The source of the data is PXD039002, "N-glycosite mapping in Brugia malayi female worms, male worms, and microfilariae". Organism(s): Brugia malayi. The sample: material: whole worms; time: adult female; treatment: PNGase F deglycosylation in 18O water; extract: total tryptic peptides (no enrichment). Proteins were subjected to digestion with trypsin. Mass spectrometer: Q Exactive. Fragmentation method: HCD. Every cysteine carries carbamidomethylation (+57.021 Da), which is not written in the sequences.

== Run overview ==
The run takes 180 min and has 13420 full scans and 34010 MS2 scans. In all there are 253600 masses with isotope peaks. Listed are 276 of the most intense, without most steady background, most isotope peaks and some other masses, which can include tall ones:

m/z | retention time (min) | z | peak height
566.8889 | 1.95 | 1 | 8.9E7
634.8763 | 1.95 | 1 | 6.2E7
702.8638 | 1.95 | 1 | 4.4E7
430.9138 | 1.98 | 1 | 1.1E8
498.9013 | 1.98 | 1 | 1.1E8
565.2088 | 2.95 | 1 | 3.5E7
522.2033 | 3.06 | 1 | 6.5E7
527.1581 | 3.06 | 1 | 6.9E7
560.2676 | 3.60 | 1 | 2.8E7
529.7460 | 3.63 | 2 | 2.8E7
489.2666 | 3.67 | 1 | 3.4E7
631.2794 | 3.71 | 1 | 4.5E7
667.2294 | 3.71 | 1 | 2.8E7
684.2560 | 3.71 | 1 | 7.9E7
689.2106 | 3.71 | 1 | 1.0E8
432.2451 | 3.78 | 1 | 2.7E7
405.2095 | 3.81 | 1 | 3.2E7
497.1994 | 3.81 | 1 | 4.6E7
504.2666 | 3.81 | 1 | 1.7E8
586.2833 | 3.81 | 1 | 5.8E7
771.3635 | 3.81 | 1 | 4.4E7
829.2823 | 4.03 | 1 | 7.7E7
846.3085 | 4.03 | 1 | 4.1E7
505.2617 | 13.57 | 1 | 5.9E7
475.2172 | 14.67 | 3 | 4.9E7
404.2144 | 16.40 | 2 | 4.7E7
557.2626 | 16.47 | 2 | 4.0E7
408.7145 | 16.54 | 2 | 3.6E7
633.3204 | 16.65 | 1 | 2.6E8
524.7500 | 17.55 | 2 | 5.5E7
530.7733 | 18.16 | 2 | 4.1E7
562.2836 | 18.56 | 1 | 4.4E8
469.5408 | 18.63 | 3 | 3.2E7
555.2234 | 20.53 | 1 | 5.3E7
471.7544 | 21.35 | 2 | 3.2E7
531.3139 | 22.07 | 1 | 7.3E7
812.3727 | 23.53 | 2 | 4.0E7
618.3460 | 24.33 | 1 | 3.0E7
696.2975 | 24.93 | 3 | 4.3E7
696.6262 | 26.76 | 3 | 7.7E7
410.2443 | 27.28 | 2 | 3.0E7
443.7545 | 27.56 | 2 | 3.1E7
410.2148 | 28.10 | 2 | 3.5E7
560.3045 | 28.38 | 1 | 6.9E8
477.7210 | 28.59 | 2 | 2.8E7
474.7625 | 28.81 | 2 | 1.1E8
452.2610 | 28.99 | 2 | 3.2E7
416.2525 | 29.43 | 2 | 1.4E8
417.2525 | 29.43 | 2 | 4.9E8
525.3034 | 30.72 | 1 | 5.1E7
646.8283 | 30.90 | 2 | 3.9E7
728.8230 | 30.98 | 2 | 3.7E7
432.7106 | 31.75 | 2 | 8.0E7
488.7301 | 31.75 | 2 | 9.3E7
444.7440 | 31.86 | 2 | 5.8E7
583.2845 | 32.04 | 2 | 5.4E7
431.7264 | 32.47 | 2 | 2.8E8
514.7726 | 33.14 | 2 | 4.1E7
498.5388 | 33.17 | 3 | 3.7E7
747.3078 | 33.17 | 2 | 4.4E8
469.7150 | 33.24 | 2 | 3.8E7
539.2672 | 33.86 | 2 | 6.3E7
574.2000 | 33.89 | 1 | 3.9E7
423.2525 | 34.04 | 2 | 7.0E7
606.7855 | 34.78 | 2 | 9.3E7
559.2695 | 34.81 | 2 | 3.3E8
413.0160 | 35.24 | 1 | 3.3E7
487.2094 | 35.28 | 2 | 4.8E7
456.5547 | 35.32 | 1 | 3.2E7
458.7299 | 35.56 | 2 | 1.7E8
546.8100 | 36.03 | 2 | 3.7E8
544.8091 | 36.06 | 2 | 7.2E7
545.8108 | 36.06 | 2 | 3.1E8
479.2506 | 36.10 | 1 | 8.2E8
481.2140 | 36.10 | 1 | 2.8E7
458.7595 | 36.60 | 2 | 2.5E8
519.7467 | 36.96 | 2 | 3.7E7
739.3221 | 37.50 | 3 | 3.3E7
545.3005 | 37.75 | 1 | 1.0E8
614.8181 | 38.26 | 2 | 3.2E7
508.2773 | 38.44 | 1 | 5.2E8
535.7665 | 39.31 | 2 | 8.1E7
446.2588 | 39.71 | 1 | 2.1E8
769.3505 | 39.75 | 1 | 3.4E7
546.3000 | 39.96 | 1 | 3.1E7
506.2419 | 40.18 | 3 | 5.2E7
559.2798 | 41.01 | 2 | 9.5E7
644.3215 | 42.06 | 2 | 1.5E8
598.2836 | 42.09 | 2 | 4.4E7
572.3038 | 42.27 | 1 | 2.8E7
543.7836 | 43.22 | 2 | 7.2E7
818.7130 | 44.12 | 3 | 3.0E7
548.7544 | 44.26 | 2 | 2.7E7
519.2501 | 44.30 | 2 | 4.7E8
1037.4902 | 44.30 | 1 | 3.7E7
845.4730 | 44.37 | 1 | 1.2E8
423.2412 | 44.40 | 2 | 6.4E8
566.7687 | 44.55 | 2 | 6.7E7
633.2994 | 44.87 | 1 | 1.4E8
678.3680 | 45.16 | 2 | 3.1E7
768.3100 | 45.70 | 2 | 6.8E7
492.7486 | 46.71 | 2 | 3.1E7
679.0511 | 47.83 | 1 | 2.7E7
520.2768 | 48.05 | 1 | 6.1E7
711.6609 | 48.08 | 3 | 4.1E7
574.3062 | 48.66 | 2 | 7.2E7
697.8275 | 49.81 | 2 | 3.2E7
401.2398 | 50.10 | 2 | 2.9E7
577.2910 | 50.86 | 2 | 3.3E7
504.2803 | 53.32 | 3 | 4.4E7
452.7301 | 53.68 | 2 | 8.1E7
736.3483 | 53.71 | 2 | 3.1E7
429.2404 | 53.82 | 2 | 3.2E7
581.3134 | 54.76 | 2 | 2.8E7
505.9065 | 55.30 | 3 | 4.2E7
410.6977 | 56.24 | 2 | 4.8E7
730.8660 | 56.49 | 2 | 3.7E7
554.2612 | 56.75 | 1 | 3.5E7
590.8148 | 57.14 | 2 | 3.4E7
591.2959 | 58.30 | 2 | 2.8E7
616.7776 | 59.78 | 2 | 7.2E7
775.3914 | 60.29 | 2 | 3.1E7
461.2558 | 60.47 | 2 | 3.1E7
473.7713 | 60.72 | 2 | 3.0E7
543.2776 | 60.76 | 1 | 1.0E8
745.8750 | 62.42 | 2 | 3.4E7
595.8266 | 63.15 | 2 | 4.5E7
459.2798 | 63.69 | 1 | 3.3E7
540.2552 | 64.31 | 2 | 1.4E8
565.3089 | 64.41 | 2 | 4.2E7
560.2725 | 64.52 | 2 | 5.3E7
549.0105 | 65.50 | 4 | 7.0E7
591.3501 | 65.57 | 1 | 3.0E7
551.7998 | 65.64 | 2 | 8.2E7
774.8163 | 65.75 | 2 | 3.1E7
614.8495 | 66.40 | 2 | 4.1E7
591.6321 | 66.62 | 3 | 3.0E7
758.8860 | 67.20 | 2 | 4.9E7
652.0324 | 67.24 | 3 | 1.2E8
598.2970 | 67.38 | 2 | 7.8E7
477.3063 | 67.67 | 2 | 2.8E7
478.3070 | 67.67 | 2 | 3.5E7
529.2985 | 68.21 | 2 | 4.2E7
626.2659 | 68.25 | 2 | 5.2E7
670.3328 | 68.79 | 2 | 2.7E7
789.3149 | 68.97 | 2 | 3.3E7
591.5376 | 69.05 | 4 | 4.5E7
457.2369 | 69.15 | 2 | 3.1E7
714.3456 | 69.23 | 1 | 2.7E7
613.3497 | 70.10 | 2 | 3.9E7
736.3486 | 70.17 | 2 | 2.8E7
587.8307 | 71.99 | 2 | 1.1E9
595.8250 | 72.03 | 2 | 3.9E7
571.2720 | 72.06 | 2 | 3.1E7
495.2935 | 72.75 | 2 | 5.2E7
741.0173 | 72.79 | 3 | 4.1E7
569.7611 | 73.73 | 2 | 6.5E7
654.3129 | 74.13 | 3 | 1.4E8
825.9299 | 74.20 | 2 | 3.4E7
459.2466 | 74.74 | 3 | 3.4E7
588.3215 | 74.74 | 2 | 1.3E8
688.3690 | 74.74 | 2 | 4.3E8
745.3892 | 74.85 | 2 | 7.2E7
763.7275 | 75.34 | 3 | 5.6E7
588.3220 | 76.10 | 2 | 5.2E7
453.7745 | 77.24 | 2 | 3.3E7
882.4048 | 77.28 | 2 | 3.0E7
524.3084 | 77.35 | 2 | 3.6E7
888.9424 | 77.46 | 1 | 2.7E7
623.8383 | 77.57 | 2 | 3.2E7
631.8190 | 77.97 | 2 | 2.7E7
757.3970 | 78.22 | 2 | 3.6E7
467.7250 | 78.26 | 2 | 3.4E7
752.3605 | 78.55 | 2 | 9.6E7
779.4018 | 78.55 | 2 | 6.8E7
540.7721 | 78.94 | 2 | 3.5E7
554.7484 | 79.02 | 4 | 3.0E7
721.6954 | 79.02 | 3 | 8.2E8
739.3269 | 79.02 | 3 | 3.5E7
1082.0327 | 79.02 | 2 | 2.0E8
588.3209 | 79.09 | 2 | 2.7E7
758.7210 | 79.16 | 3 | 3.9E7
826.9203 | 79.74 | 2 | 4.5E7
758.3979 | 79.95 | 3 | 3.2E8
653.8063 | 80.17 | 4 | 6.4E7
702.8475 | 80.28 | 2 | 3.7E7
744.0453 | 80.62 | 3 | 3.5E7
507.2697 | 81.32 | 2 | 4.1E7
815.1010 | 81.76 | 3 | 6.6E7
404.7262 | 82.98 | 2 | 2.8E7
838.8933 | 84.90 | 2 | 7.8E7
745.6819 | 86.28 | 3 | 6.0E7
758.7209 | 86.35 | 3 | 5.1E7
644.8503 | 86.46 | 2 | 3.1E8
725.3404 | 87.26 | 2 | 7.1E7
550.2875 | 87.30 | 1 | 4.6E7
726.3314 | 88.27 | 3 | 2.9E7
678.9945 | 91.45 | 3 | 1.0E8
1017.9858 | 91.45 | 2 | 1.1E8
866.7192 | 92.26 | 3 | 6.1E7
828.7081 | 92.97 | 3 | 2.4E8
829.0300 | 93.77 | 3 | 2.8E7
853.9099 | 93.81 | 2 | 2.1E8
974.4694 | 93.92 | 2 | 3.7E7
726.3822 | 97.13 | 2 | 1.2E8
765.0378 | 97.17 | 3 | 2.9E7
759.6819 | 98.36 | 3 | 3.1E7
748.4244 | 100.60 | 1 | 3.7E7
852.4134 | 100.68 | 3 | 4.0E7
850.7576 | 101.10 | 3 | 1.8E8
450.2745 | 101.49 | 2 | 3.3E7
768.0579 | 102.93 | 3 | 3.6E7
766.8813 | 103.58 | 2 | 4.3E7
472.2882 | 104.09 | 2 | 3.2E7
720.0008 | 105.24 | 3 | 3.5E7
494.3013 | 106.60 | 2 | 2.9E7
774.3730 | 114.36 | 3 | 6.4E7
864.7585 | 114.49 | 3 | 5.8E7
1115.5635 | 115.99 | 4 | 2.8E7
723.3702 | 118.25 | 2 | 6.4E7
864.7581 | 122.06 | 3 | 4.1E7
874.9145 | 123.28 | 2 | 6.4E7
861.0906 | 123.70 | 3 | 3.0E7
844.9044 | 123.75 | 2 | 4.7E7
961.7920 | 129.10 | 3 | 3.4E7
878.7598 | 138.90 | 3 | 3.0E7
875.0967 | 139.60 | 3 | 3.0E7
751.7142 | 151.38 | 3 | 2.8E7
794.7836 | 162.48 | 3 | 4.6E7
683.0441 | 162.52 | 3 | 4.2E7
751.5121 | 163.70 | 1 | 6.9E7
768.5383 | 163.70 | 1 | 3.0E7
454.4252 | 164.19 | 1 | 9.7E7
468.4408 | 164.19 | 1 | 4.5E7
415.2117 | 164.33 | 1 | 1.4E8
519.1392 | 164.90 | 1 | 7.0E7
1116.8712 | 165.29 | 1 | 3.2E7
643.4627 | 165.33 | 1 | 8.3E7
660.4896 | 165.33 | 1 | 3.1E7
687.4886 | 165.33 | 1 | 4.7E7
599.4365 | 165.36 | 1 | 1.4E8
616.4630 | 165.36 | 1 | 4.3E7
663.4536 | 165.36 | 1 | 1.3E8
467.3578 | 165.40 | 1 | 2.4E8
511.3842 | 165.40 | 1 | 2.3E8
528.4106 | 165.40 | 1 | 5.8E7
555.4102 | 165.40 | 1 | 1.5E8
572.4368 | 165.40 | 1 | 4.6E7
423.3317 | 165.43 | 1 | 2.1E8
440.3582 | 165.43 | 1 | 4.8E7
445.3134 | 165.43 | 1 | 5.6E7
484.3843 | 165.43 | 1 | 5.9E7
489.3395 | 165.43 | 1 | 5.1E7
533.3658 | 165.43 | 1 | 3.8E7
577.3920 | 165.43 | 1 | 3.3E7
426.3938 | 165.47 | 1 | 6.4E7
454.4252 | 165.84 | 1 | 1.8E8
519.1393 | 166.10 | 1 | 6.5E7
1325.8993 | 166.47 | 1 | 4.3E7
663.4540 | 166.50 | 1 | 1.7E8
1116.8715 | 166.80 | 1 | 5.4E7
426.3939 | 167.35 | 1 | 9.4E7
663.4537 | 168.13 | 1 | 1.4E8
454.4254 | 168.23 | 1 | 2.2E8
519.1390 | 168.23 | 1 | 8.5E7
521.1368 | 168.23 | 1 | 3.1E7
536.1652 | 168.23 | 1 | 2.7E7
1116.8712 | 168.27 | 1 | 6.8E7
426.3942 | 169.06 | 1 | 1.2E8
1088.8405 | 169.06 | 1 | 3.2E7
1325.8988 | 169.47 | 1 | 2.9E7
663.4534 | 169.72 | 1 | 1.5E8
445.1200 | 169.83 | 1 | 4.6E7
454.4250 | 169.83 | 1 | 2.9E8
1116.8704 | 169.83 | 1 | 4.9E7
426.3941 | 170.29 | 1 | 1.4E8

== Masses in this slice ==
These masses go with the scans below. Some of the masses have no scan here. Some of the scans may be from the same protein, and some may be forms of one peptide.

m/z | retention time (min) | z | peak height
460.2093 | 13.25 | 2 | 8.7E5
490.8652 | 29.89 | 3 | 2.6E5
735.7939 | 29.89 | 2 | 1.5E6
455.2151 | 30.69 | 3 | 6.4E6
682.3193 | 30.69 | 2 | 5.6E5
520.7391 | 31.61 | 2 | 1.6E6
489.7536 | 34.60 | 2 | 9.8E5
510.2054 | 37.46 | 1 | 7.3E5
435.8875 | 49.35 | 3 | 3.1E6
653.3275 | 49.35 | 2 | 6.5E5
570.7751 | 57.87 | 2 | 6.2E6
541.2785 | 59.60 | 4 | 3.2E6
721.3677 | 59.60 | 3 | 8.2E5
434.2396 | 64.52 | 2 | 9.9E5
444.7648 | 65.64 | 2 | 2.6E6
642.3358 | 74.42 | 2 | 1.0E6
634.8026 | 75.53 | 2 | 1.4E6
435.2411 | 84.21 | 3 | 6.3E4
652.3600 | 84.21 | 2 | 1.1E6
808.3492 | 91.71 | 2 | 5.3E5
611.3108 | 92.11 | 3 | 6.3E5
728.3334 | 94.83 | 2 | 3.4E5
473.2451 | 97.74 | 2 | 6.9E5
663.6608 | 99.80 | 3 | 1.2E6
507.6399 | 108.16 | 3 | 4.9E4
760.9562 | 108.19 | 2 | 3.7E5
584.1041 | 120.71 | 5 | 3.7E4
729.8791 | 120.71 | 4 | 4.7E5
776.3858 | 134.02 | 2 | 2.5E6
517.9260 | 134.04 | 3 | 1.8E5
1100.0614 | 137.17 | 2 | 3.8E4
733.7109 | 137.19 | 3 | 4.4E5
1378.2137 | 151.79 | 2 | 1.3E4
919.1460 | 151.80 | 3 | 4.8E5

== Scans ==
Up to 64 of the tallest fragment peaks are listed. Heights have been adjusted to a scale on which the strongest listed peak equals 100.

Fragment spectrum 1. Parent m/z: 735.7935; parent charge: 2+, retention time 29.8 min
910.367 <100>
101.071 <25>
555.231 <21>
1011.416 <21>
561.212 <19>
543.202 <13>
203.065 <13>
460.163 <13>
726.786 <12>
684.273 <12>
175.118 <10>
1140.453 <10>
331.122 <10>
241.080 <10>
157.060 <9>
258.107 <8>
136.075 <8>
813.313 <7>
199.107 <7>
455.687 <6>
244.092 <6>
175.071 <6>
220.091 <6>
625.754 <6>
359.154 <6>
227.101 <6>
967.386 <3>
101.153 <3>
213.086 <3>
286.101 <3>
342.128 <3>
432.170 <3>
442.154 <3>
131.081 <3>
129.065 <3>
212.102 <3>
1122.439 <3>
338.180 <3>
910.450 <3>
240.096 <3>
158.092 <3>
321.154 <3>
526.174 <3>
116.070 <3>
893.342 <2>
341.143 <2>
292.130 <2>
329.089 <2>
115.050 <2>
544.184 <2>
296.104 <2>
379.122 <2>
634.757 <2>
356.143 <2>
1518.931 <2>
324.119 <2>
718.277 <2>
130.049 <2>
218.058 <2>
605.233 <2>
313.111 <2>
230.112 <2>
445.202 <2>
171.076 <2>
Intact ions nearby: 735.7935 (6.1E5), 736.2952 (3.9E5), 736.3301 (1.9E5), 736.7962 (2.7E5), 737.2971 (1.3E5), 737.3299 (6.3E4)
Peak labels:
y1	175.118
y2	338.180
y4	555.231
y5	684.273
y6	813.313
y7	910.367
y7^2+	455.687
y8	1011.416
y9	1140.453
y10^2+	634.757
b2	203.065
b3	331.122
b4	460.163
b5	561.212
y1-NH3	158.092
y2-NH3	321.154
y7-NH3	893.342
y9-H2O	1122.439
y10-H2O^2+	625.754
b3-H2O	313.111
b4-H2O	442.154
b5-H2O	543.202
b5-NH3	544.184
a2	175.071
a4	432.170
precursor-H2O^2+	726.786
int(TP)	199.107
int(GC)	218.058
int(PE)	227.101
int(QE-CO)	230.112
int(QE-H2O)	240.096
int(DQ)	244.092
int(QE)	258.107
int(QET-H2O)	341.143
int(PEE)	356.143
int(QET)	359.154
imm Q	101.071
imm Y	136.075
Hits:
#1 SDQETPEEGCYR | 0.99

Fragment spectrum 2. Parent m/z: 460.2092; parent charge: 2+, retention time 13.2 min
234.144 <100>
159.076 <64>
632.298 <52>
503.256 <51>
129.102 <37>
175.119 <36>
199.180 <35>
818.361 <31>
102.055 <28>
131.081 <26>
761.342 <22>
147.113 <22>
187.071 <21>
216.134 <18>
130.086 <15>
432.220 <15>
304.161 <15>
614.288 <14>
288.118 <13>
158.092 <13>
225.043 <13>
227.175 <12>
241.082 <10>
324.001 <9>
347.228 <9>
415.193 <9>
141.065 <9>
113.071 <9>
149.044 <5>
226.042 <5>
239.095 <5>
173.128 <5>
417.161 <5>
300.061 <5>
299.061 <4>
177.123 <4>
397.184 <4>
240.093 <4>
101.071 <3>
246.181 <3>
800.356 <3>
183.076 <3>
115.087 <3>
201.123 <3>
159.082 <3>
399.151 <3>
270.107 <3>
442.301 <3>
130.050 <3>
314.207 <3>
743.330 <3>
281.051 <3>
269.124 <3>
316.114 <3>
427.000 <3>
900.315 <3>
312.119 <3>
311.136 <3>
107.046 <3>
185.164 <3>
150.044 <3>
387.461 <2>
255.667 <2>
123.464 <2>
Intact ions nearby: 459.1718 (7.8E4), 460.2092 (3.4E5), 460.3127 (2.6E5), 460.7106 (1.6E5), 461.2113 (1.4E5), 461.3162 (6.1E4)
Peak labels:
y1	175.119
y2	304.161
y3	432.220
y4	503.256
y5	632.298
y6	761.342
y7	818.361
b2	159.076
b3	288.118
b4	417.161
y1-NH3	158.092
y3-NH3	415.193
y5-H2O	614.288
y6-H2O	743.330
y7-H2O	800.356
b2-H2O	141.065
b3-H2O	270.107
b4-H2O	399.151
a2	131.081
int(GE)	187.071
int(GEE)	316.114
imm Q	101.071
imm E	102.055
Hits:
#1 TGEEAQER | 0.99

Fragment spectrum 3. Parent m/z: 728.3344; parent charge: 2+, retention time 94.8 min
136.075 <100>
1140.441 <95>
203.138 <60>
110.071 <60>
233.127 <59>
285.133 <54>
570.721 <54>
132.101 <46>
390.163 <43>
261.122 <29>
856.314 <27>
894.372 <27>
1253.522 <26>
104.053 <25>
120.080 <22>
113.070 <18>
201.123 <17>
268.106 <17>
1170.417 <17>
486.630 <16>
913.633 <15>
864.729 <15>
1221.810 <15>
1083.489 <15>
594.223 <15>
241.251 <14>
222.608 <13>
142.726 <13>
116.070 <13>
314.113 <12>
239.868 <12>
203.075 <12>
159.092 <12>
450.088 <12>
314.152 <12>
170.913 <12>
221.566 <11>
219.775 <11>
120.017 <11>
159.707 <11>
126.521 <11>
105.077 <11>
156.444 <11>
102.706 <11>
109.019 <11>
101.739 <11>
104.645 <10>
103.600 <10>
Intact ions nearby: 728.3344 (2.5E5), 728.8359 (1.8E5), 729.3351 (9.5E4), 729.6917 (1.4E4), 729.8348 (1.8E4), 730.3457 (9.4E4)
Peak labels:
y1	132.101
y2	203.138
b2	285.133
b7	894.372
b9	1140.441
b9^2+	570.721
b10	1253.522
int(PY-CO)	233.127
int(PY)	261.122
int(PYE)	390.163
imm M	104.053
imm H	110.071
imm F	120.080
imm Y	136.075
Hits:
#1 FHPYEYGMDLAL | 0.80

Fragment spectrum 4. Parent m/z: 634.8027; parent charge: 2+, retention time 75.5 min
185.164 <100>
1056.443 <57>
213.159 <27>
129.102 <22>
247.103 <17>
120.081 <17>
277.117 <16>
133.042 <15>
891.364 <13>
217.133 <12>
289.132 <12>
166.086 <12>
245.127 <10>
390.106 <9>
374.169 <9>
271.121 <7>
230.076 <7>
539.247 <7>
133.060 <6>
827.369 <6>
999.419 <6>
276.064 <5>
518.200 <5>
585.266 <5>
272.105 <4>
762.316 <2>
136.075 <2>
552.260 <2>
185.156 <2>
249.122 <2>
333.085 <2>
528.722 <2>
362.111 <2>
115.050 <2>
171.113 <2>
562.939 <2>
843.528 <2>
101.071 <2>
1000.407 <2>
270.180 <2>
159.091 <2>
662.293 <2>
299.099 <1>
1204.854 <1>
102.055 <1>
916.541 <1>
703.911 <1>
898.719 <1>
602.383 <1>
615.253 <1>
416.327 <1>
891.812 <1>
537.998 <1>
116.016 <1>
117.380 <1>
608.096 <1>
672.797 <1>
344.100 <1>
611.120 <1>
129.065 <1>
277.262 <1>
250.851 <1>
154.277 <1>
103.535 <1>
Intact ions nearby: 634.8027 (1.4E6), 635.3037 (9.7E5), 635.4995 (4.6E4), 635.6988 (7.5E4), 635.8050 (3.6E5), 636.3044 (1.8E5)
Peak labels:
y1	166.086
y4	539.247
y6	827.369
y8	999.419
y9	1056.443
y9^2+	528.722
y10^2+	585.266
b2	213.159
b3	270.180
b10^2+	552.260
y2-H2O	277.117
a2	185.164
int(GG)	115.050
int(IG)	171.113
int(PF-CO)	217.133
int(GGD)	230.076
int(PF)	245.127
int(DC)	276.064
int(CK)	289.132
int(GDC)	333.085
int(PFE)	374.169
int(GGDC)	390.106
imm E	102.055
imm F	120.081
imm C(cam)	133.042
Hits:
#1 VIGGDCKPFEF | 0.99

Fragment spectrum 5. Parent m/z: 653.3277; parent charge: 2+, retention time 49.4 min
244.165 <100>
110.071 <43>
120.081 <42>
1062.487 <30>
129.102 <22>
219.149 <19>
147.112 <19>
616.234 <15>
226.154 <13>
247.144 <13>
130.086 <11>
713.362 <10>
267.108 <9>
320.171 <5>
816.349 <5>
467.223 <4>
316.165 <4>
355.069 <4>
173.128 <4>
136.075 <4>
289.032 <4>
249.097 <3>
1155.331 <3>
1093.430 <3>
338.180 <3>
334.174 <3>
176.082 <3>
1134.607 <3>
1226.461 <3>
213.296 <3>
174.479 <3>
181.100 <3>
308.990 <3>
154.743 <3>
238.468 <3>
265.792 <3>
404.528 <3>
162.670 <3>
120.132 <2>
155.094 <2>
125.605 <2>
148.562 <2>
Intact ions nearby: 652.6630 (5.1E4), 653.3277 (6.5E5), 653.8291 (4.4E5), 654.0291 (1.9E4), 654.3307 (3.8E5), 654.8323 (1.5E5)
Peak labels:
y1	147.112
y2	244.165
b2	247.144
b3	334.174
b6	713.362
b9	1062.487
y1-H2O	129.102
y1-NH3	130.086
y2-H2O	226.154
b3-H2O	316.165
a2	219.149
int(HE-H2O)	249.097
int(HE)	267.108
int(SLH-H2O)	320.171
int(SLH)	338.180
int(SLHE)	467.223
imm H	110.071
imm F	120.081
imm Y	136.075
Hits:
#1 FVSLHEAYDPK | 0.98

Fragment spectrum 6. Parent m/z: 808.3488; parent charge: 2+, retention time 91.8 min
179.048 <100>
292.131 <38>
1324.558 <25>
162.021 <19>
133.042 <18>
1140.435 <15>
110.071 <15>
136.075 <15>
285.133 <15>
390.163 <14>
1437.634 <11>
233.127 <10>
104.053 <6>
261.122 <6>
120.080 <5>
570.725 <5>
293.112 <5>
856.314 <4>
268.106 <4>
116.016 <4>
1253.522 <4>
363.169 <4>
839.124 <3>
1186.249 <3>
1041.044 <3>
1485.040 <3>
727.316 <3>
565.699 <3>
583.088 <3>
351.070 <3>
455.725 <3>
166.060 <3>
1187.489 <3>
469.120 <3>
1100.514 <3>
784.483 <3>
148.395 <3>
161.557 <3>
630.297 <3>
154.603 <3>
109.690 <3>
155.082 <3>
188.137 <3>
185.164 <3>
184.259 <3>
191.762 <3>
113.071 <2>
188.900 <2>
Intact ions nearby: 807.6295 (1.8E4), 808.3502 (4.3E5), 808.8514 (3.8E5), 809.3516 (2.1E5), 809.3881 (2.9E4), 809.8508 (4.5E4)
Peak labels:
y1	179.048
y2	292.131
y3	363.169
b2	285.133
b9	1140.435
b9^2+	570.725
b10	1253.522
b11	1324.558
b12	1437.634
int(PY-CO)	233.127
int(PY)	261.122
int(YE)	293.112
int(PYE)	390.163
imm M	104.053
imm H	110.071
imm F	120.080
imm C(cam)	133.042
imm Y	136.075
Hits:
#1 FHPYEYGMDLALC | 0.75

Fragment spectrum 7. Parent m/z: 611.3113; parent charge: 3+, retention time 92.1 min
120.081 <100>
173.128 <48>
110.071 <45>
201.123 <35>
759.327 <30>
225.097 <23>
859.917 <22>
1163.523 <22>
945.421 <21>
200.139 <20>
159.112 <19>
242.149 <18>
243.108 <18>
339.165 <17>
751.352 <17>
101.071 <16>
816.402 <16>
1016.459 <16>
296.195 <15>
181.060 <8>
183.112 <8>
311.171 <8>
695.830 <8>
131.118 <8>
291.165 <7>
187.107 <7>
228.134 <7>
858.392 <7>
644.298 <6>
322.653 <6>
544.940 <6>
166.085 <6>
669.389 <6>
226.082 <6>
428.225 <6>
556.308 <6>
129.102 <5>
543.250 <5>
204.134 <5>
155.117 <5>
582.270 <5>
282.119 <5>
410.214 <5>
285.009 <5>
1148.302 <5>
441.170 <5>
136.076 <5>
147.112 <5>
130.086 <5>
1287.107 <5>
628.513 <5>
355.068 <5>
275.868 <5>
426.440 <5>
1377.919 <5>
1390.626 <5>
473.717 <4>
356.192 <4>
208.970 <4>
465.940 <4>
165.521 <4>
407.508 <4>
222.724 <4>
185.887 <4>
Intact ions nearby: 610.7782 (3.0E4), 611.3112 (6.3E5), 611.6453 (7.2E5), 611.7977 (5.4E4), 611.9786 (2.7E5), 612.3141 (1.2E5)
Peak labels:
y1	147.112
y2	204.134
y3	291.165
y4	428.225
y5	543.250
y6	644.298
y6^2+	322.653
y7	759.327
y8	858.392
y9	945.421
y10	1016.459
y11	1163.523
y11^2+	582.270
y13^2+	695.830
y15^2+	816.402
y16^2+	859.917
b2	201.123
b5	556.308
b6	669.389
y1-H2O	129.102
y1-NH3	130.086
y2-NH3	187.107
y4-H2O	410.214
y14-NH3^2+	751.352
b2-H2O	183.112
b3-H2O	296.195
a2	173.128
int(NI-CO)	200.139
int(HS)	225.097
int(NI)	228.134
int(LQ)	242.149
int(QN)	243.108
int(HSG)	282.119
int(LQN)	356.192
int(TDHS)	441.170
imm Q	101.071
imm H	110.071
imm F	120.081
Hits:
#1 LSLQNIFASVDTDHSGK | 0.99

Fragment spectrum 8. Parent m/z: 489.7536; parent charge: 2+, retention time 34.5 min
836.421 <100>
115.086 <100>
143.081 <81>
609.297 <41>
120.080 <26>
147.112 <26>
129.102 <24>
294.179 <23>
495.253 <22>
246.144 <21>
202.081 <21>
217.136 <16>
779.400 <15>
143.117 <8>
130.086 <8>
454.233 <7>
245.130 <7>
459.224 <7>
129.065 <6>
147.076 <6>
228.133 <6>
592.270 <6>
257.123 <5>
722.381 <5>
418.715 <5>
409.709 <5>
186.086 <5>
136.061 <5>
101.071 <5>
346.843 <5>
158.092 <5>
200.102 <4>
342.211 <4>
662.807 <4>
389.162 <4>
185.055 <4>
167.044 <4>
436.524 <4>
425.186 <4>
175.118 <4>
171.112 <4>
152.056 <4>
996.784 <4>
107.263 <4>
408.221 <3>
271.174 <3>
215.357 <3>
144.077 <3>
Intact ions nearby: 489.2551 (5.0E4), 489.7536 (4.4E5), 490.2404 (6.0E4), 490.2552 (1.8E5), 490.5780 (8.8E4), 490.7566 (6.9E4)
Peak labels:
y1	147.112
y2	294.179
y3	408.221
y4	495.253
y5	609.297
y6	722.381
y7	779.400
y8	836.421
y8^2+	418.715
y9^2+	454.233
b2	143.081
b3	200.102
b4	257.123
y1-H2O	129.102
y1-NH3	130.086
y5-NH3	592.270
y8-H2O^2+	409.709
a2	115.086
int(AG-CO)	101.071
int(AG)	129.065
int(GL-CO)	143.117
int(GL)	171.112
int(AGG)	186.086
int(NS)	202.081
int(LN)	228.133
imm F	120.080
Hits:
#1 AAGGLNSNFK | 0.99

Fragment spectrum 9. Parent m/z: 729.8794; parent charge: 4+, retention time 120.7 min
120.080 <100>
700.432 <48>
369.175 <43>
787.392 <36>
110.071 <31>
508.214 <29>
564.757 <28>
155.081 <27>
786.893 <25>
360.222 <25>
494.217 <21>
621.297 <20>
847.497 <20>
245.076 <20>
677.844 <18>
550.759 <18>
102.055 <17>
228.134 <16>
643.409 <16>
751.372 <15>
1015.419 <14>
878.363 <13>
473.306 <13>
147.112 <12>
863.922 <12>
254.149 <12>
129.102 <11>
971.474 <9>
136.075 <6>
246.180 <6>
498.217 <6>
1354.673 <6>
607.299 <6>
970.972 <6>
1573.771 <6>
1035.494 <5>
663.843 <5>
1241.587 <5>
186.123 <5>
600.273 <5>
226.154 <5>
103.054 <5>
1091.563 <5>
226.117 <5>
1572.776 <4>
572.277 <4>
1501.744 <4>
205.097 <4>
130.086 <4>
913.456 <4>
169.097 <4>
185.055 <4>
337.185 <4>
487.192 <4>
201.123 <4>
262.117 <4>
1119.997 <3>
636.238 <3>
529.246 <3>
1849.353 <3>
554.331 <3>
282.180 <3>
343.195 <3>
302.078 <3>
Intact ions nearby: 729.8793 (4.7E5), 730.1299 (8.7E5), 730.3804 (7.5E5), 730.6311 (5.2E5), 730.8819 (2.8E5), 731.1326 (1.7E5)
Peak labels:
y1	147.112
y2	246.180
y3	360.222
y4	473.306
y6	643.409
y7	700.432
y8	847.497
y10	1091.563
b4	487.192
b5	600.273
b7	878.363
b8	1015.419
b8^2+	508.214
b9^2+	564.757
b10	1241.587
b10^2+	621.297
b11	1354.673
b11^2+	677.844
b12	1501.744
b12^2+	751.372
b13	1572.776
b13^2+	786.893
b15^2+	863.922
b16^2+	913.456
b17^2+	970.972
b18^2+	1035.494
y1-H2O	129.102
y1-NH3	130.086
y3-NH3	343.195
a5	572.277
int(PG)	155.081
int(AP)	169.097
int(FG)	205.097
int(APG)	226.117
int(IN)	228.134
int(DE)	245.076
int(PGV)	254.149
int(FGG)	262.117
int(PGVD)	369.175
int(PGVDE)	498.217
imm E	102.055
imm H	110.071
imm F	120.080
imm Y	136.075
b13^2+ isotope	787.392
b17^2+ isotope	971.474
b13 isotope	1573.771
Hits:
#1 YGEHLYDHLIIFAPGVDEFGGLINVK | 0.99

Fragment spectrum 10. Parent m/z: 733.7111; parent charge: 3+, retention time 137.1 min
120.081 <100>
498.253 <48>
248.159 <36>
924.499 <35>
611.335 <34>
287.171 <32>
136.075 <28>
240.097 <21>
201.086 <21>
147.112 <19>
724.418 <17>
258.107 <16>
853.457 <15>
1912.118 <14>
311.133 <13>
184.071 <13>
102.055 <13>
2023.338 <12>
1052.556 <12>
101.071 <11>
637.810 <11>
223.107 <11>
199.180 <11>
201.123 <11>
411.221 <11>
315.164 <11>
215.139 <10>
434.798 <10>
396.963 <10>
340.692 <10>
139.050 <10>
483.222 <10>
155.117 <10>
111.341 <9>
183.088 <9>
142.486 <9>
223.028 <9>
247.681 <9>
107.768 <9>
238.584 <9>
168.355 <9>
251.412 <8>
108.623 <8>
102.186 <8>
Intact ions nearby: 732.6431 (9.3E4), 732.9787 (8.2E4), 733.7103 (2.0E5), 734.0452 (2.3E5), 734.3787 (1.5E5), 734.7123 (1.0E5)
Peak labels:
y1	147.112
y2	248.159
y3	411.221
y4	498.253
y5	611.335
y6	724.418
y7	853.457
y8	924.499
y9	1052.556
b4	315.164
b3-H2O	184.071
a4	287.171
int(AE)	201.086
int(SI)	201.123
int(EQ-H2O)	240.097
int(EQ)	258.107
imm Q	101.071
imm E	102.055
imm F	120.081
imm Y	136.075
Hits:
#1 GSGLGSIADFIEQAEILSYTK | 0.99

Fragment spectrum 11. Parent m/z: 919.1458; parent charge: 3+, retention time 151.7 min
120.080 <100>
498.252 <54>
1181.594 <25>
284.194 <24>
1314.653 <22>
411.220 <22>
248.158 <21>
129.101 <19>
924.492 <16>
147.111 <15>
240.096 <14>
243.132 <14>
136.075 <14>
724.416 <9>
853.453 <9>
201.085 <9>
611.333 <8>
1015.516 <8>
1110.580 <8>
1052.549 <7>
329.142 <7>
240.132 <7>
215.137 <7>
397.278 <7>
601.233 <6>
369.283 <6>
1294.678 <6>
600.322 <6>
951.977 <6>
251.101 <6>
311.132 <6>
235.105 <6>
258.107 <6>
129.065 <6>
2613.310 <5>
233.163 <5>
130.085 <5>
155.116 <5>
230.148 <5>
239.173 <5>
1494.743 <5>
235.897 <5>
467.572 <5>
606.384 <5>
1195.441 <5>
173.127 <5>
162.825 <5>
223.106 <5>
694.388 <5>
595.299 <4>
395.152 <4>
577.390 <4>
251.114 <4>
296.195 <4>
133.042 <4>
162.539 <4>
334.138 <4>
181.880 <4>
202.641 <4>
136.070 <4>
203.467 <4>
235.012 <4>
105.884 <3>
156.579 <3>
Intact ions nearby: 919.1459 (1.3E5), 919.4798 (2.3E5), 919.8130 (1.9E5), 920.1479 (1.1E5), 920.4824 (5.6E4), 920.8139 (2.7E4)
Compared with scan 10, this peptide measures about 556.30 Da heavier. Recurring here: scan 10's y2, y3, y4, y5, y6, y7, y8 and y9.
Peak labels:
y1	147.111
y2	248.158
y3	411.220
y4	498.252
y5	611.333
y6	724.416
y7	853.453
y8	924.492
y9	1052.549
y10	1181.594
y11	1294.678
b3	284.194
b4	397.278
b11	1015.516
b14	1314.653
y1-H2O	129.101
y1-NH3	130.085
y2-H2O	230.148
b12-H2O	1110.580
a4	369.283
int(AE)	201.085
int(IE-CO)	215.137
int(SY-CO)	223.106
int(EQ-H2O)	240.096
int(IE)	243.132
int(SY)	251.101
int(EQ)	258.107
int(EQA-H2O)	311.132
int(EQA)	329.142
int(ADF)	334.138
imm F	120.080
imm C(cam)	133.042
imm Y	136.075
Hits:
#1 IGIICGSGLGSIADFIEQAEILSYTK | 0.99

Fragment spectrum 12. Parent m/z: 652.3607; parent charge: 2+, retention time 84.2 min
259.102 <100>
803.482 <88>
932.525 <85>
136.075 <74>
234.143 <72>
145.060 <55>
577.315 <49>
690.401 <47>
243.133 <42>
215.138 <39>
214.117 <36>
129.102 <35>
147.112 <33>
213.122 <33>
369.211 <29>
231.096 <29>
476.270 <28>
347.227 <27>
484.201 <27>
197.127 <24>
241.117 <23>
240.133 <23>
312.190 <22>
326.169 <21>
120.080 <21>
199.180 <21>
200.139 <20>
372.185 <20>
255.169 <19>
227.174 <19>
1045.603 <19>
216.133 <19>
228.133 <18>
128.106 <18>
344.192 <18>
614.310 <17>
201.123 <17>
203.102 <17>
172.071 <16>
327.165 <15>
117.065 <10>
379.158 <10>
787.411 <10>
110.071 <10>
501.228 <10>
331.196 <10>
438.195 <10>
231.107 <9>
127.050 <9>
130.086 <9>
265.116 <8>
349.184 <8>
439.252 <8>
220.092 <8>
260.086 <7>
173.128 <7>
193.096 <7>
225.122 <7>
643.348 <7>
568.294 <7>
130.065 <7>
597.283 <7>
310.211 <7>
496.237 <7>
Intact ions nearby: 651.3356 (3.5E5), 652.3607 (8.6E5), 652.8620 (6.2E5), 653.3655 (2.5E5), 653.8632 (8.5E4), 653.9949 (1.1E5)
Peak labels:
y1	147.112
y2	234.143
y3	347.227
y4	476.270
y5	577.315
y6	690.401
y7	803.482
y8	932.525
y9	1045.603
b2	145.060
b3	259.102
b4	372.185
b5	501.228
b6	614.310
y1-H2O	129.102
y1-NH3	130.086
y2-H2O	216.133
b2-H2O	127.050
b5-NH3	484.201
b6-NH3	597.283
a2	117.065
a3	231.107
a4	344.192
precursor-H2O^2+	643.348
int(GN)	172.071
int(LS-CO)	173.128
int(LT-H2O)	197.127
int(LL-CO)	199.180
int(NL-CO)	200.139
int(LS)	201.123
int(TE-CO)	203.102
int(LT)	215.138
int(LE-H2O)	225.122
int(LL)	227.174
int(NL)	228.133
int(TE)	231.096
int(LE)	243.133
Hits:
#1 SGNLELLTELSK | 0.99

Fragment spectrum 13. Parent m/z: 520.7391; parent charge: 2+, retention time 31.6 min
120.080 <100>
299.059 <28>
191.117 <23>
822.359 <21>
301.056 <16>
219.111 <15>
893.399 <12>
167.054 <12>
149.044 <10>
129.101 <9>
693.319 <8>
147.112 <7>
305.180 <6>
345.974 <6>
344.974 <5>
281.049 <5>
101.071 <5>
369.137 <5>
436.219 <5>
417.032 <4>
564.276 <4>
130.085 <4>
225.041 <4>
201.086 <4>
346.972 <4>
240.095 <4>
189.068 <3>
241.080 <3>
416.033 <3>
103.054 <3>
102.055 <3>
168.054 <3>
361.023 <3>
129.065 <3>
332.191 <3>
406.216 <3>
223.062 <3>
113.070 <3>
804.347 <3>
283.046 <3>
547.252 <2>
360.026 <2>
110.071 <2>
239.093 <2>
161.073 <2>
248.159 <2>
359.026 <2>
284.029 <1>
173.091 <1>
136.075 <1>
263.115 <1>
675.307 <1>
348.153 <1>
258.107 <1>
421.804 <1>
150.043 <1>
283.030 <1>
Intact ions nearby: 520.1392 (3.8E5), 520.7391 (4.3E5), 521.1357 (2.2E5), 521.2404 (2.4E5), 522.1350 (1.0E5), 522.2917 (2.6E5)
Peak labels:
y1	147.112
y2	248.159
y3	305.180
y4	436.219
y5	564.276
y6	693.319
y7	822.359
y8	893.399
b2	219.111
b3	348.153
y1-H2O	129.101
y1-NH3	130.085
y5-NH3	547.252
y6-H2O	675.307
y7-H2O	804.347
a2	191.117
int(MG-CO)	161.073
int(AE-CO)	173.091
int(MG)	189.068
int(AE)	201.086
int(EQ-H2O)	240.095
int(EQ)	258.107
imm Q	101.071
imm E	102.055
imm F	120.080
Hits:
#1 FAEEQMGTK | 0.99

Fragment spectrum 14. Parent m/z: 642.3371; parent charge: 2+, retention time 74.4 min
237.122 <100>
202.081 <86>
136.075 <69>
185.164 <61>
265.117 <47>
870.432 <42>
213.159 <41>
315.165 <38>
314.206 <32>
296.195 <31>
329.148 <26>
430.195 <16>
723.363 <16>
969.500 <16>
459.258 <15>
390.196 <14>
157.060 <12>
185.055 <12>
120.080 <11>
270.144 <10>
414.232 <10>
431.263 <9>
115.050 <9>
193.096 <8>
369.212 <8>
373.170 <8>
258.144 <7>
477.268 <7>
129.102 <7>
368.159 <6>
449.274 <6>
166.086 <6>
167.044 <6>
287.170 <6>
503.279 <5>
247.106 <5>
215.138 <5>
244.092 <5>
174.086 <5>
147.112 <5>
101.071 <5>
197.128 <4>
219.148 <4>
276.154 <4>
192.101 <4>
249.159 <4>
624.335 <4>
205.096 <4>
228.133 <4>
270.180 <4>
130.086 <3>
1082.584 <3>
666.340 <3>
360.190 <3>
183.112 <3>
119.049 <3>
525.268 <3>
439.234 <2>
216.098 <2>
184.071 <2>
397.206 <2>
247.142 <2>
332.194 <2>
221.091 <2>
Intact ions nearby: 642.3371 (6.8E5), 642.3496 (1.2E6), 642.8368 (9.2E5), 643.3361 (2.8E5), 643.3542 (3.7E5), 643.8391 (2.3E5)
Peak labels:
y1	147.112
y2	276.154
y3	390.196
y4	503.279
y5	666.340
y6	723.363
y7	870.432
y8	969.500
y9	1082.584
b2	202.081
b3	315.165
b4	414.232
y1-H2O	129.102
y1-NH3	130.086
y2-H2O	258.144
y3-NH3	373.170
b2-H2O	184.071
b2-NH3	185.055
b4-NH3	397.206
a2	174.086
a3	287.170
int(LV-CO)	185.164
int(GY-CO)	193.096
int(FG)	205.096
int(LV)	213.159
int(NE-CO)	216.098
int(VF-CO)	219.148
int(GY)	221.091
int(NL)	228.133
int(NE)	244.092
int(VF)	247.142
int(FGY)	368.159
imm F	120.080
imm Y	136.075
Hits:
#1 SNLVFGYINEK | 0.99

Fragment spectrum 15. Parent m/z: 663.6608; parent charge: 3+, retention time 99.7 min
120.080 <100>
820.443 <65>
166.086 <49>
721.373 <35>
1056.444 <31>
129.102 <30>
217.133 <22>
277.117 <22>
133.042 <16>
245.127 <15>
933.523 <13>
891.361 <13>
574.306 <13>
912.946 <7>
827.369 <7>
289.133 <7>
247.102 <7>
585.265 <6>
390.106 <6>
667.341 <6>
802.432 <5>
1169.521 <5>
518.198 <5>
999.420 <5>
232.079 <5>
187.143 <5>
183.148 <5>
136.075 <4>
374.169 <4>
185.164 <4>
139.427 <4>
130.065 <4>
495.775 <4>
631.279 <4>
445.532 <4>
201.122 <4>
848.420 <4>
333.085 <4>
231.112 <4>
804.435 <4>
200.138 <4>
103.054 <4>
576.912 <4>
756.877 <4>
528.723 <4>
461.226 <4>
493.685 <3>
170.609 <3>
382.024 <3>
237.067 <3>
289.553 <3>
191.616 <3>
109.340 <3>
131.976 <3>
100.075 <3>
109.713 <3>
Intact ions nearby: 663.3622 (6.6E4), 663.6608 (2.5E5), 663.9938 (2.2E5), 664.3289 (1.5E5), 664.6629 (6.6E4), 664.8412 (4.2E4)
Peak labels:
y1	166.086
y5	667.341
y6	827.369
y8	999.420
y9	1056.444
y9^2+	528.723
y10	1169.521
y10^2+	585.265
y2-H2O	277.117
int(GDC)	333.085
int(PFE)	374.169
int(GGDC)	390.106
imm F	120.080
imm C(cam)	133.042
Hits:
#1 KN(deam)NTLFVIGGDCKPFEF as its M+2 isotope | 0.40
#2 KNN(deam)TLFVIGGDCKPFEF as its M+2 isotope | 0.35

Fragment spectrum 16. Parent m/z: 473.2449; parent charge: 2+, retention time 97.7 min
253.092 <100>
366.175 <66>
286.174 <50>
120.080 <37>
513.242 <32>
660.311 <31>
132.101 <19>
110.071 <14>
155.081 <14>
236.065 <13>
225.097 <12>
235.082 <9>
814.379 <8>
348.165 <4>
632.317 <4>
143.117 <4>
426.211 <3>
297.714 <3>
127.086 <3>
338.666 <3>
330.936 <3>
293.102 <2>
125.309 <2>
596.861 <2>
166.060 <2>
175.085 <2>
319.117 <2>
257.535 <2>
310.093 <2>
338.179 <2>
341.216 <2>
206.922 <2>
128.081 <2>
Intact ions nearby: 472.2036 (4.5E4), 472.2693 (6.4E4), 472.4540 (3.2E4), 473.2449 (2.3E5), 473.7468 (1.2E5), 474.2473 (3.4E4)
Peak labels:
y1	132.101
y3	286.174
b2	253.092
b3	366.175
b4	513.242
b5	660.311
b7	814.379
b2-H2O	235.082
b3-H2O	348.165
a2	225.097
a3	338.179
a5	632.317
int(PG-CO)	127.086
int(PG)	155.081
imm H	110.071
imm F	120.080
Hits:
#1 DHIFFPGL | 0.95

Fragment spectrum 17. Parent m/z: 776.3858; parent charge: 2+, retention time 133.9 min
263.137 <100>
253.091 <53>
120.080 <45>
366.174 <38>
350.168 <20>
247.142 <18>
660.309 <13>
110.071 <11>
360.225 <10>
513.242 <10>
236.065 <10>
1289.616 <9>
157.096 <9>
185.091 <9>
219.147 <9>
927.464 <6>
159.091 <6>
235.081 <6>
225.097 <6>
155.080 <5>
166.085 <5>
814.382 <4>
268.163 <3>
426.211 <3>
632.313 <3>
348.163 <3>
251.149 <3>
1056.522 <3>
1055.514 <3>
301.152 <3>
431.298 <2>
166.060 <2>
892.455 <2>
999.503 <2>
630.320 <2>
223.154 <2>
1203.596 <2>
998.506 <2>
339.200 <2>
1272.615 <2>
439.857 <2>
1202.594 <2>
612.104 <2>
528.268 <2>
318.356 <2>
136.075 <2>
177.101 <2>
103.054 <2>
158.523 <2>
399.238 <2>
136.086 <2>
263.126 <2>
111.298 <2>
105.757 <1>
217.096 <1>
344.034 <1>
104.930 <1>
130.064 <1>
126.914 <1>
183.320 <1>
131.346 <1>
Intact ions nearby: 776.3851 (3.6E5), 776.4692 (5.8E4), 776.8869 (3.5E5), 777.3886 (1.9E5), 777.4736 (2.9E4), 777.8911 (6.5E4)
Against scan 16, this peptide measures about 606.28 Da heavier. Recurring here: that scan's b2, b3, b4, b5 and b7. Moved by the same mass: that scan's y3 to 892.455 (y9 here).
Peak labels:
y1	166.085
y2	263.137
y3	350.168
y9	892.455
b2	253.091
b3	366.174
b4	513.242
b5	660.309
b7	814.382
b8	927.464
b9	998.506
b10	1055.514
b10^2+	528.268
b11	1202.594
b12	1289.616
b2-H2O	235.081
b3-H2O	348.163
a2	225.097
a5	632.313
int(PG)	155.080
int(SP-CO)	157.096
int(SP)	185.091
int(HI-CO)	223.154
int(HI)	251.149
int(PGL)	268.163
int(PGLA)	339.200
imm H	110.071
imm F	120.080
b9 isotope	999.503
b10 isotope	1056.522
b11 isotope	1203.596
Hits:
#1 DHIFFPGLAGFSPF | 0.99

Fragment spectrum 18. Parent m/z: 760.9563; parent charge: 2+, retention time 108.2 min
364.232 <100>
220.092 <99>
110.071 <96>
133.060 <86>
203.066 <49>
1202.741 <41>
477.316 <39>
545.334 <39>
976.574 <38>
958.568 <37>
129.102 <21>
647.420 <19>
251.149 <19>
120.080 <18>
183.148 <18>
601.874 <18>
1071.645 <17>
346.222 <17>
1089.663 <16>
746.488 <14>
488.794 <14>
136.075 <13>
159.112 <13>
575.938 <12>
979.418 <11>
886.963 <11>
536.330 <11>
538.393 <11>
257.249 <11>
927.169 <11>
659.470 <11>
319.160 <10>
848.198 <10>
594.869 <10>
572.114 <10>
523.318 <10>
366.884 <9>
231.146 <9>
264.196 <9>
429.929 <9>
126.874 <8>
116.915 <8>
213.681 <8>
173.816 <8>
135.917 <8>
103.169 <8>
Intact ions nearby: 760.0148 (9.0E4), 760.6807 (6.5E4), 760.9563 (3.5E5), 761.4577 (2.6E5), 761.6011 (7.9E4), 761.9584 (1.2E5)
Peak labels:
y1	133.060
y2	220.092
y3	319.160
b3	364.232
b4	477.316
b6	647.420
b7	746.488
b9	976.574
b9^2+	488.794
b10	1089.663
b11	1202.741
b11^2+	601.874
y2-NH3	203.066
b3-H2O	346.222
b9-H2O	958.568
b10-H2O	1071.645
b10-H2O^2+	536.330
int(LH)	251.149
imm H	110.071
Hits:
#1 ILHLLGVETLIVSN | 0.99

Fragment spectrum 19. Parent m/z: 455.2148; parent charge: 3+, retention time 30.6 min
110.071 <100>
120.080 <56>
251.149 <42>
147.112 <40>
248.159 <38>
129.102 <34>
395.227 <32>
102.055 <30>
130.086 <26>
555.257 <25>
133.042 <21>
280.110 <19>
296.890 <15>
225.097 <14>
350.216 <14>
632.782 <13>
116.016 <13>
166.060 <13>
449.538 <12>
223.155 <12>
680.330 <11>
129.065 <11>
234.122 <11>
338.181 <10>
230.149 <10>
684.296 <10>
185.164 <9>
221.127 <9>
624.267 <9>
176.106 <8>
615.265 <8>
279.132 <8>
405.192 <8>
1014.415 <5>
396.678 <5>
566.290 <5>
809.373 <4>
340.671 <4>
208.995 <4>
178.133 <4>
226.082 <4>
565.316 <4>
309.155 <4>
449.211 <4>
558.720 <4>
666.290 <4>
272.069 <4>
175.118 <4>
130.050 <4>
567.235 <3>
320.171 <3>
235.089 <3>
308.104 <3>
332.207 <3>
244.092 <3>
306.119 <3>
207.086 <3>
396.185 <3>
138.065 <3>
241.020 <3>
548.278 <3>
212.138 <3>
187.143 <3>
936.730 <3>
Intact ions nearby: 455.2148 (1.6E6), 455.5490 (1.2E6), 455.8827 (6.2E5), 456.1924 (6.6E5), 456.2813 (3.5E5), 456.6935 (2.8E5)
Peak labels:
y1	147.112
y2	248.159
y3	395.227
y4	555.257
y5	684.296
y8	1014.415
y10^2+	632.782
b3	350.216
b5	566.290
b6	680.330
b6^2+	340.671
b7	809.373
b7^2+	405.192
y1-H2O	129.102
y1-NH3	130.086
y2-H2O	230.149
y5-H2O	666.290
y9-H2O^2+	567.235
y10-NH3^2+	624.267
b3-H2O	332.207
b5-H2O	548.278
b7-H2O^2+	396.185
b7-NH3^2+	396.678
a2	185.164
precursor-H2O^3+	449.211
precursor-NH3^3+	449.538
int(HS-H2O)	207.086
int(LH-CO)	223.155
int(HS)	225.097
int(EN-H2O)	226.082
int(EN)	244.092
int(LH)	251.149
int(CF-CO)	280.110
int(CF)	308.104
int(LHS-H2O)	320.171
int(LHS)	338.181
imm E	102.055
imm H	110.071
imm F	120.080
imm C(cam)	133.042
Hits:
#1 VLHSENECFTK | 0.99

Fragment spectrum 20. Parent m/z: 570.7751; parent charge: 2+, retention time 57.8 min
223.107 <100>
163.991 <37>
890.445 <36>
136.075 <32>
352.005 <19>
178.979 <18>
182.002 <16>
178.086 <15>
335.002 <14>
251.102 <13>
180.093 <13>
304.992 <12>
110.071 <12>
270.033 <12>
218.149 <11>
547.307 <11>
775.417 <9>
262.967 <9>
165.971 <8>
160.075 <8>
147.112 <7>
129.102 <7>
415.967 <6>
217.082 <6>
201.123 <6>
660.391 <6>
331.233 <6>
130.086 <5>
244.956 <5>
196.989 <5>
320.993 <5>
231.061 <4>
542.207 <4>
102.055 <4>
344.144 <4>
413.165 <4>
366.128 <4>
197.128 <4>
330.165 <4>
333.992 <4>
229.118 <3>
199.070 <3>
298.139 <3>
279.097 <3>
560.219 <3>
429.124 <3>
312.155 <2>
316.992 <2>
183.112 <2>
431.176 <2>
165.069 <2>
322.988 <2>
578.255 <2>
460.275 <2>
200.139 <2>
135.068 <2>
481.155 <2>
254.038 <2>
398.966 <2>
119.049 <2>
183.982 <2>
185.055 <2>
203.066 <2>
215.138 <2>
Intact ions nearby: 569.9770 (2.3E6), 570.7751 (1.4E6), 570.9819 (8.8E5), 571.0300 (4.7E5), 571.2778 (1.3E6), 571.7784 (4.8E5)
Peak labels:
y1	147.112
y2	218.149
y3	331.233
y4	460.275
y5	547.307
y6	660.391
y7	775.417
y8	890.445
b2	251.102
b3	366.128
b4	481.155
y1-H2O	129.102
y1-NH3	130.086
y2-H2O	200.139
y2-NH3	201.123
a2	223.107
int(SE-H2O)	199.070
int(DD-CO)	203.066
int(SE)	217.082
int(DL)	229.118
int(DD)	231.061
int(YD)	279.097
int(LSE-H2O)	312.155
int(LSE)	330.165
int(DDL)	344.144
int(DDLS)	431.176
imm E	102.055
imm Y	136.075
Hits:
#1 SYDDLSEIAK | 0.99

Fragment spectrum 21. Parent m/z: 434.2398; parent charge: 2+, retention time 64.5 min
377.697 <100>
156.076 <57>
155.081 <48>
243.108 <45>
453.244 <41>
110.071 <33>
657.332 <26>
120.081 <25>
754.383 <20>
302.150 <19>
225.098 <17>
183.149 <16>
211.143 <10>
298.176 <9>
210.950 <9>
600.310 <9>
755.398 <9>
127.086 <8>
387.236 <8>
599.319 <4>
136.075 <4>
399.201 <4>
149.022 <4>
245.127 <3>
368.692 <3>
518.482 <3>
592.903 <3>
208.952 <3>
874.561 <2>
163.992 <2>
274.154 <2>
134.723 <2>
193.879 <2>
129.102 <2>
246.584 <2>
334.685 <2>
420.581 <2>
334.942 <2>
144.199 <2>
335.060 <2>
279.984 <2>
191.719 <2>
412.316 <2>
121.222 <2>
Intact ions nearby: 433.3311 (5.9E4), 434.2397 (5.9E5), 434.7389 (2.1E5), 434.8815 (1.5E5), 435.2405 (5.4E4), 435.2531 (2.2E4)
Peak labels:
y1	156.076
y2	243.108
y4	453.244
y5	600.310
y6	657.332
y7	754.383
y7^2+	377.697
b2	211.143
y2-H2O	225.098
y7-H2O^2+	368.692
a2	183.149
int(PG-CO)	127.086
int(PG)	155.081
int(FP)	245.127
int(PIS)	298.176
int(PGF)	302.150
int(PGFP)	399.201
int(PGFPIS)	599.319
imm H	110.071
imm F	120.081
Hits:
#1 IPGFPISH | 0.99

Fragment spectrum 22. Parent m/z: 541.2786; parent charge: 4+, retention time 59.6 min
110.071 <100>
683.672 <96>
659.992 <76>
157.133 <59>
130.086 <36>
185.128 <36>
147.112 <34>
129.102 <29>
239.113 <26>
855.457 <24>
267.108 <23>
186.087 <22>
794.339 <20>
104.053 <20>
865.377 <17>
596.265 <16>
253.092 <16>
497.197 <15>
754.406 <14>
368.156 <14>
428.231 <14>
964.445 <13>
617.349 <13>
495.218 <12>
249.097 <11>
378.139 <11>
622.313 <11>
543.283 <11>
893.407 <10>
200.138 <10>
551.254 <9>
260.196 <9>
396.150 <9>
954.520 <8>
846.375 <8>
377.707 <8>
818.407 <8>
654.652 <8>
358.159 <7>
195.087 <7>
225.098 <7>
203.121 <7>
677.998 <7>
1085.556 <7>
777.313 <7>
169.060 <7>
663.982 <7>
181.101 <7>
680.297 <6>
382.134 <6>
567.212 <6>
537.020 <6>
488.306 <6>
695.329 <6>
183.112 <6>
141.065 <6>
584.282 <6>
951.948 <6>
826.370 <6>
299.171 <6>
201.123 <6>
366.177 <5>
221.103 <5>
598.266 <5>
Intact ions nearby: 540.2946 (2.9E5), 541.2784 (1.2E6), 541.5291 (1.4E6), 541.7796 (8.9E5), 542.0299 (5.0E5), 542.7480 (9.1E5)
Peak labels:
y1	147.112
y2	260.196
y4	488.306
y5	617.349
y6	754.406
y6^2+	377.707
y7	855.457
y7^2+	428.231
y8	954.520
y9	1085.556
y9^2+	543.283
y14^2+	818.407
y15^3+	584.282
y17^3+	659.992
y18^3+	683.672
b2	185.128
b3	299.171
b17^2+	951.948
y1-H2O	129.102
y1-NH3	130.086
b16-H2O^2+	893.407
a2	157.133
precursor-NH3^4+	537.020
int(VT-H2O)	183.112
int(AN)	186.087
int(VT)	201.123
int(TH-H2O)	221.103
int(DH-CO)	225.098
int(TH)	239.113
int(HE-H2O)	249.097
int(DH)	253.092
int(HE)	267.108
int(EEV)	358.159
int(LDH)	366.177
int(THE)	368.156
int(HEE-H2O)	378.139
int(DHE)	382.134
int(HEE)	396.150
int(LDHE)	495.218
int(THEE)	497.197
imm M	104.053
imm H	110.071
Hits:
#1 IANLDHENAVMVTHEEVLK | 0.99

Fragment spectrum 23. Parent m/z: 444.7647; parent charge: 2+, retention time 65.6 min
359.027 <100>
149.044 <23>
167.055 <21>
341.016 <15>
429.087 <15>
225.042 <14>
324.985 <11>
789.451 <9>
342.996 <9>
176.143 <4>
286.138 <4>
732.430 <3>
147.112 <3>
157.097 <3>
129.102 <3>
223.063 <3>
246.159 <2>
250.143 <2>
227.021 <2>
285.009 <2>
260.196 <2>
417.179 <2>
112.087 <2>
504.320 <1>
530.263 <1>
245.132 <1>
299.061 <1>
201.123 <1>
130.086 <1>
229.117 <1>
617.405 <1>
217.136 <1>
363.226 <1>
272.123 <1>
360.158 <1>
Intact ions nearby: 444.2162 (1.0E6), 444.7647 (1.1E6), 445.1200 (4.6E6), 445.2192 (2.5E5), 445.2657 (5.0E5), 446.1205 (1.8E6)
Peak labels:
y1	147.112
y2	260.196
y4	504.320
y5	617.405
y6	732.430
y7	789.451
b2	157.097
b3	272.123
y1-NH3	130.086
a2	129.102
Hits:
#1 VGDLMIIK | 0.90

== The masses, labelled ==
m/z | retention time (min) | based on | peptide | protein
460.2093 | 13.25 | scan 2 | TGEEAQER | bma-pnp-1
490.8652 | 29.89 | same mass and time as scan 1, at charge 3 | SDQETPEEGCYR | Uncharacterized protein (A0A4E9FX20)
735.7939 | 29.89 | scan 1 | SDQETPEEGCYR | Uncharacterized protein (A0A4E9FX20)
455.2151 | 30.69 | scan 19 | VLHSENECFTK | Uncharacterized protein (A0A4E9FX20)
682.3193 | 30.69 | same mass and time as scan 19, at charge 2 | VLHSENECFTK | Uncharacterized protein (A0A4E9FX20)
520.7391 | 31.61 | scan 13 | FAEEQMGTK | bma-rpl-31
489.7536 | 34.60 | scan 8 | AAGGLNSNFK | bma-pnp-1
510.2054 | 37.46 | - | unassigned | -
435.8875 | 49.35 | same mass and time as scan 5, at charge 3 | FVSLHEAYDPK | bma-pnp-1
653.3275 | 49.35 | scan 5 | FVSLHEAYDPK | bma-pnp-1
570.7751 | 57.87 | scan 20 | SYDDLSEIAK | bma-pnp-1
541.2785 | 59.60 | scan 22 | IANLDHENAVMVTHEEVLK | bma-pnp-1
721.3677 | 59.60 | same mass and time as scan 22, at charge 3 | IANLDHENAVMVTHEEVLK | bma-pnp-1
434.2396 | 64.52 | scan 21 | IPGFPISH | bma-pnp-1
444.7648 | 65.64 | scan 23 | VGDLMIIK | bma-pnp-1
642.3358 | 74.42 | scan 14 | SNLVFGYINEK | bma-pnp-1
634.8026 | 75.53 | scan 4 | VIGGDCKPFEF | Uncharacterized protein (A0A4E9FX20)
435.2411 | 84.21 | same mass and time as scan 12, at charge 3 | SGNLELLTELSK | Bma-ostb-1
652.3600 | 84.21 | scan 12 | SGNLELLTELSK | Bma-ostb-1
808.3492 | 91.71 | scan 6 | FHPYEYGMDLALC (uncertain) | bma-pnp-1, if the peptide is right
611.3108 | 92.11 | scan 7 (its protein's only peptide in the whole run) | LSLQNIFASVDTDHSGK | Bm5096 (A0A0K0JHI4) (rests on one peptide)
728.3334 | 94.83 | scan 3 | FHPYEYGMDLAL (uncertain) | bma-pnp-1, if the peptide is right
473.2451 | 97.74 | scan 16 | DHIFFPGL | bma-pnp-1
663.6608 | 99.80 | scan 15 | KN(deam)NTLFVIGGDCKPFEF as its M+2 isotope (only a guess) | Uncharacterized protein (A0A4E9FX20), if the peptide is right
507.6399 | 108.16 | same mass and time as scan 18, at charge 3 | ILHLLGVETLIVSN | bma-pnp-1
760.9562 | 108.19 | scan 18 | ILHLLGVETLIVSN | bma-pnp-1
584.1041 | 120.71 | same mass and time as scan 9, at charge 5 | YGEHLYDHLIIFAPGVDEFGGLINVK | Bma-ostb-1
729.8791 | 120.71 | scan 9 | YGEHLYDHLIIFAPGVDEFGGLINVK | Bma-ostb-1
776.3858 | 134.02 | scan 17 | DHIFFPGLAGFSPF | bma-pnp-1
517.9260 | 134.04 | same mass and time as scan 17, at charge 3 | DHIFFPGLAGFSPF | bma-pnp-1
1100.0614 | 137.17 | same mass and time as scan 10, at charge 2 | GSGLGSIADFIEQAEILSYTK | bma-pnp-1
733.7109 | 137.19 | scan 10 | GSGLGSIADFIEQAEILSYTK | bma-pnp-1
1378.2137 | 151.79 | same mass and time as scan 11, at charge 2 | IGIICGSGLGSIADFIEQAEILSYTK | bma-pnp-1
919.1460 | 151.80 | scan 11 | IGIICGSGLGSIADFIEQAEILSYTK | bma-pnp-1

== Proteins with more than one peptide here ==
- Scans 1, 4 and 19: 3 peptides of Uncharacterized protein (Bm17692, A0A4E9FX20). These scans cover residues 74-84, 95-106 and 142-152 of its 152 residues. Scan 15 may belong here too.
- Scans 2, 5, 8, 10, 11, 14, 16, 17, 18, 20, 21, 22 and 23: 13 peptides of Purine nucleoside phosphorylase (bma-pnp-1, A0A0H5RZ85). These scans cover residues 18-27, 41-74, 80-90, 117-162, 174-184 and 257-283 of its 295 residues. Scans 3 and 6 may belong here too.
- Scans 9 and 12: 2 peptides of Dolichyl-diphosphooligosaccharide--protein glycosyltransferase 48 kDa subunit (Bma-ostb-1, A0A0J9Y925). These scans cover residues 69-94 and 267-278 of its 440 residues.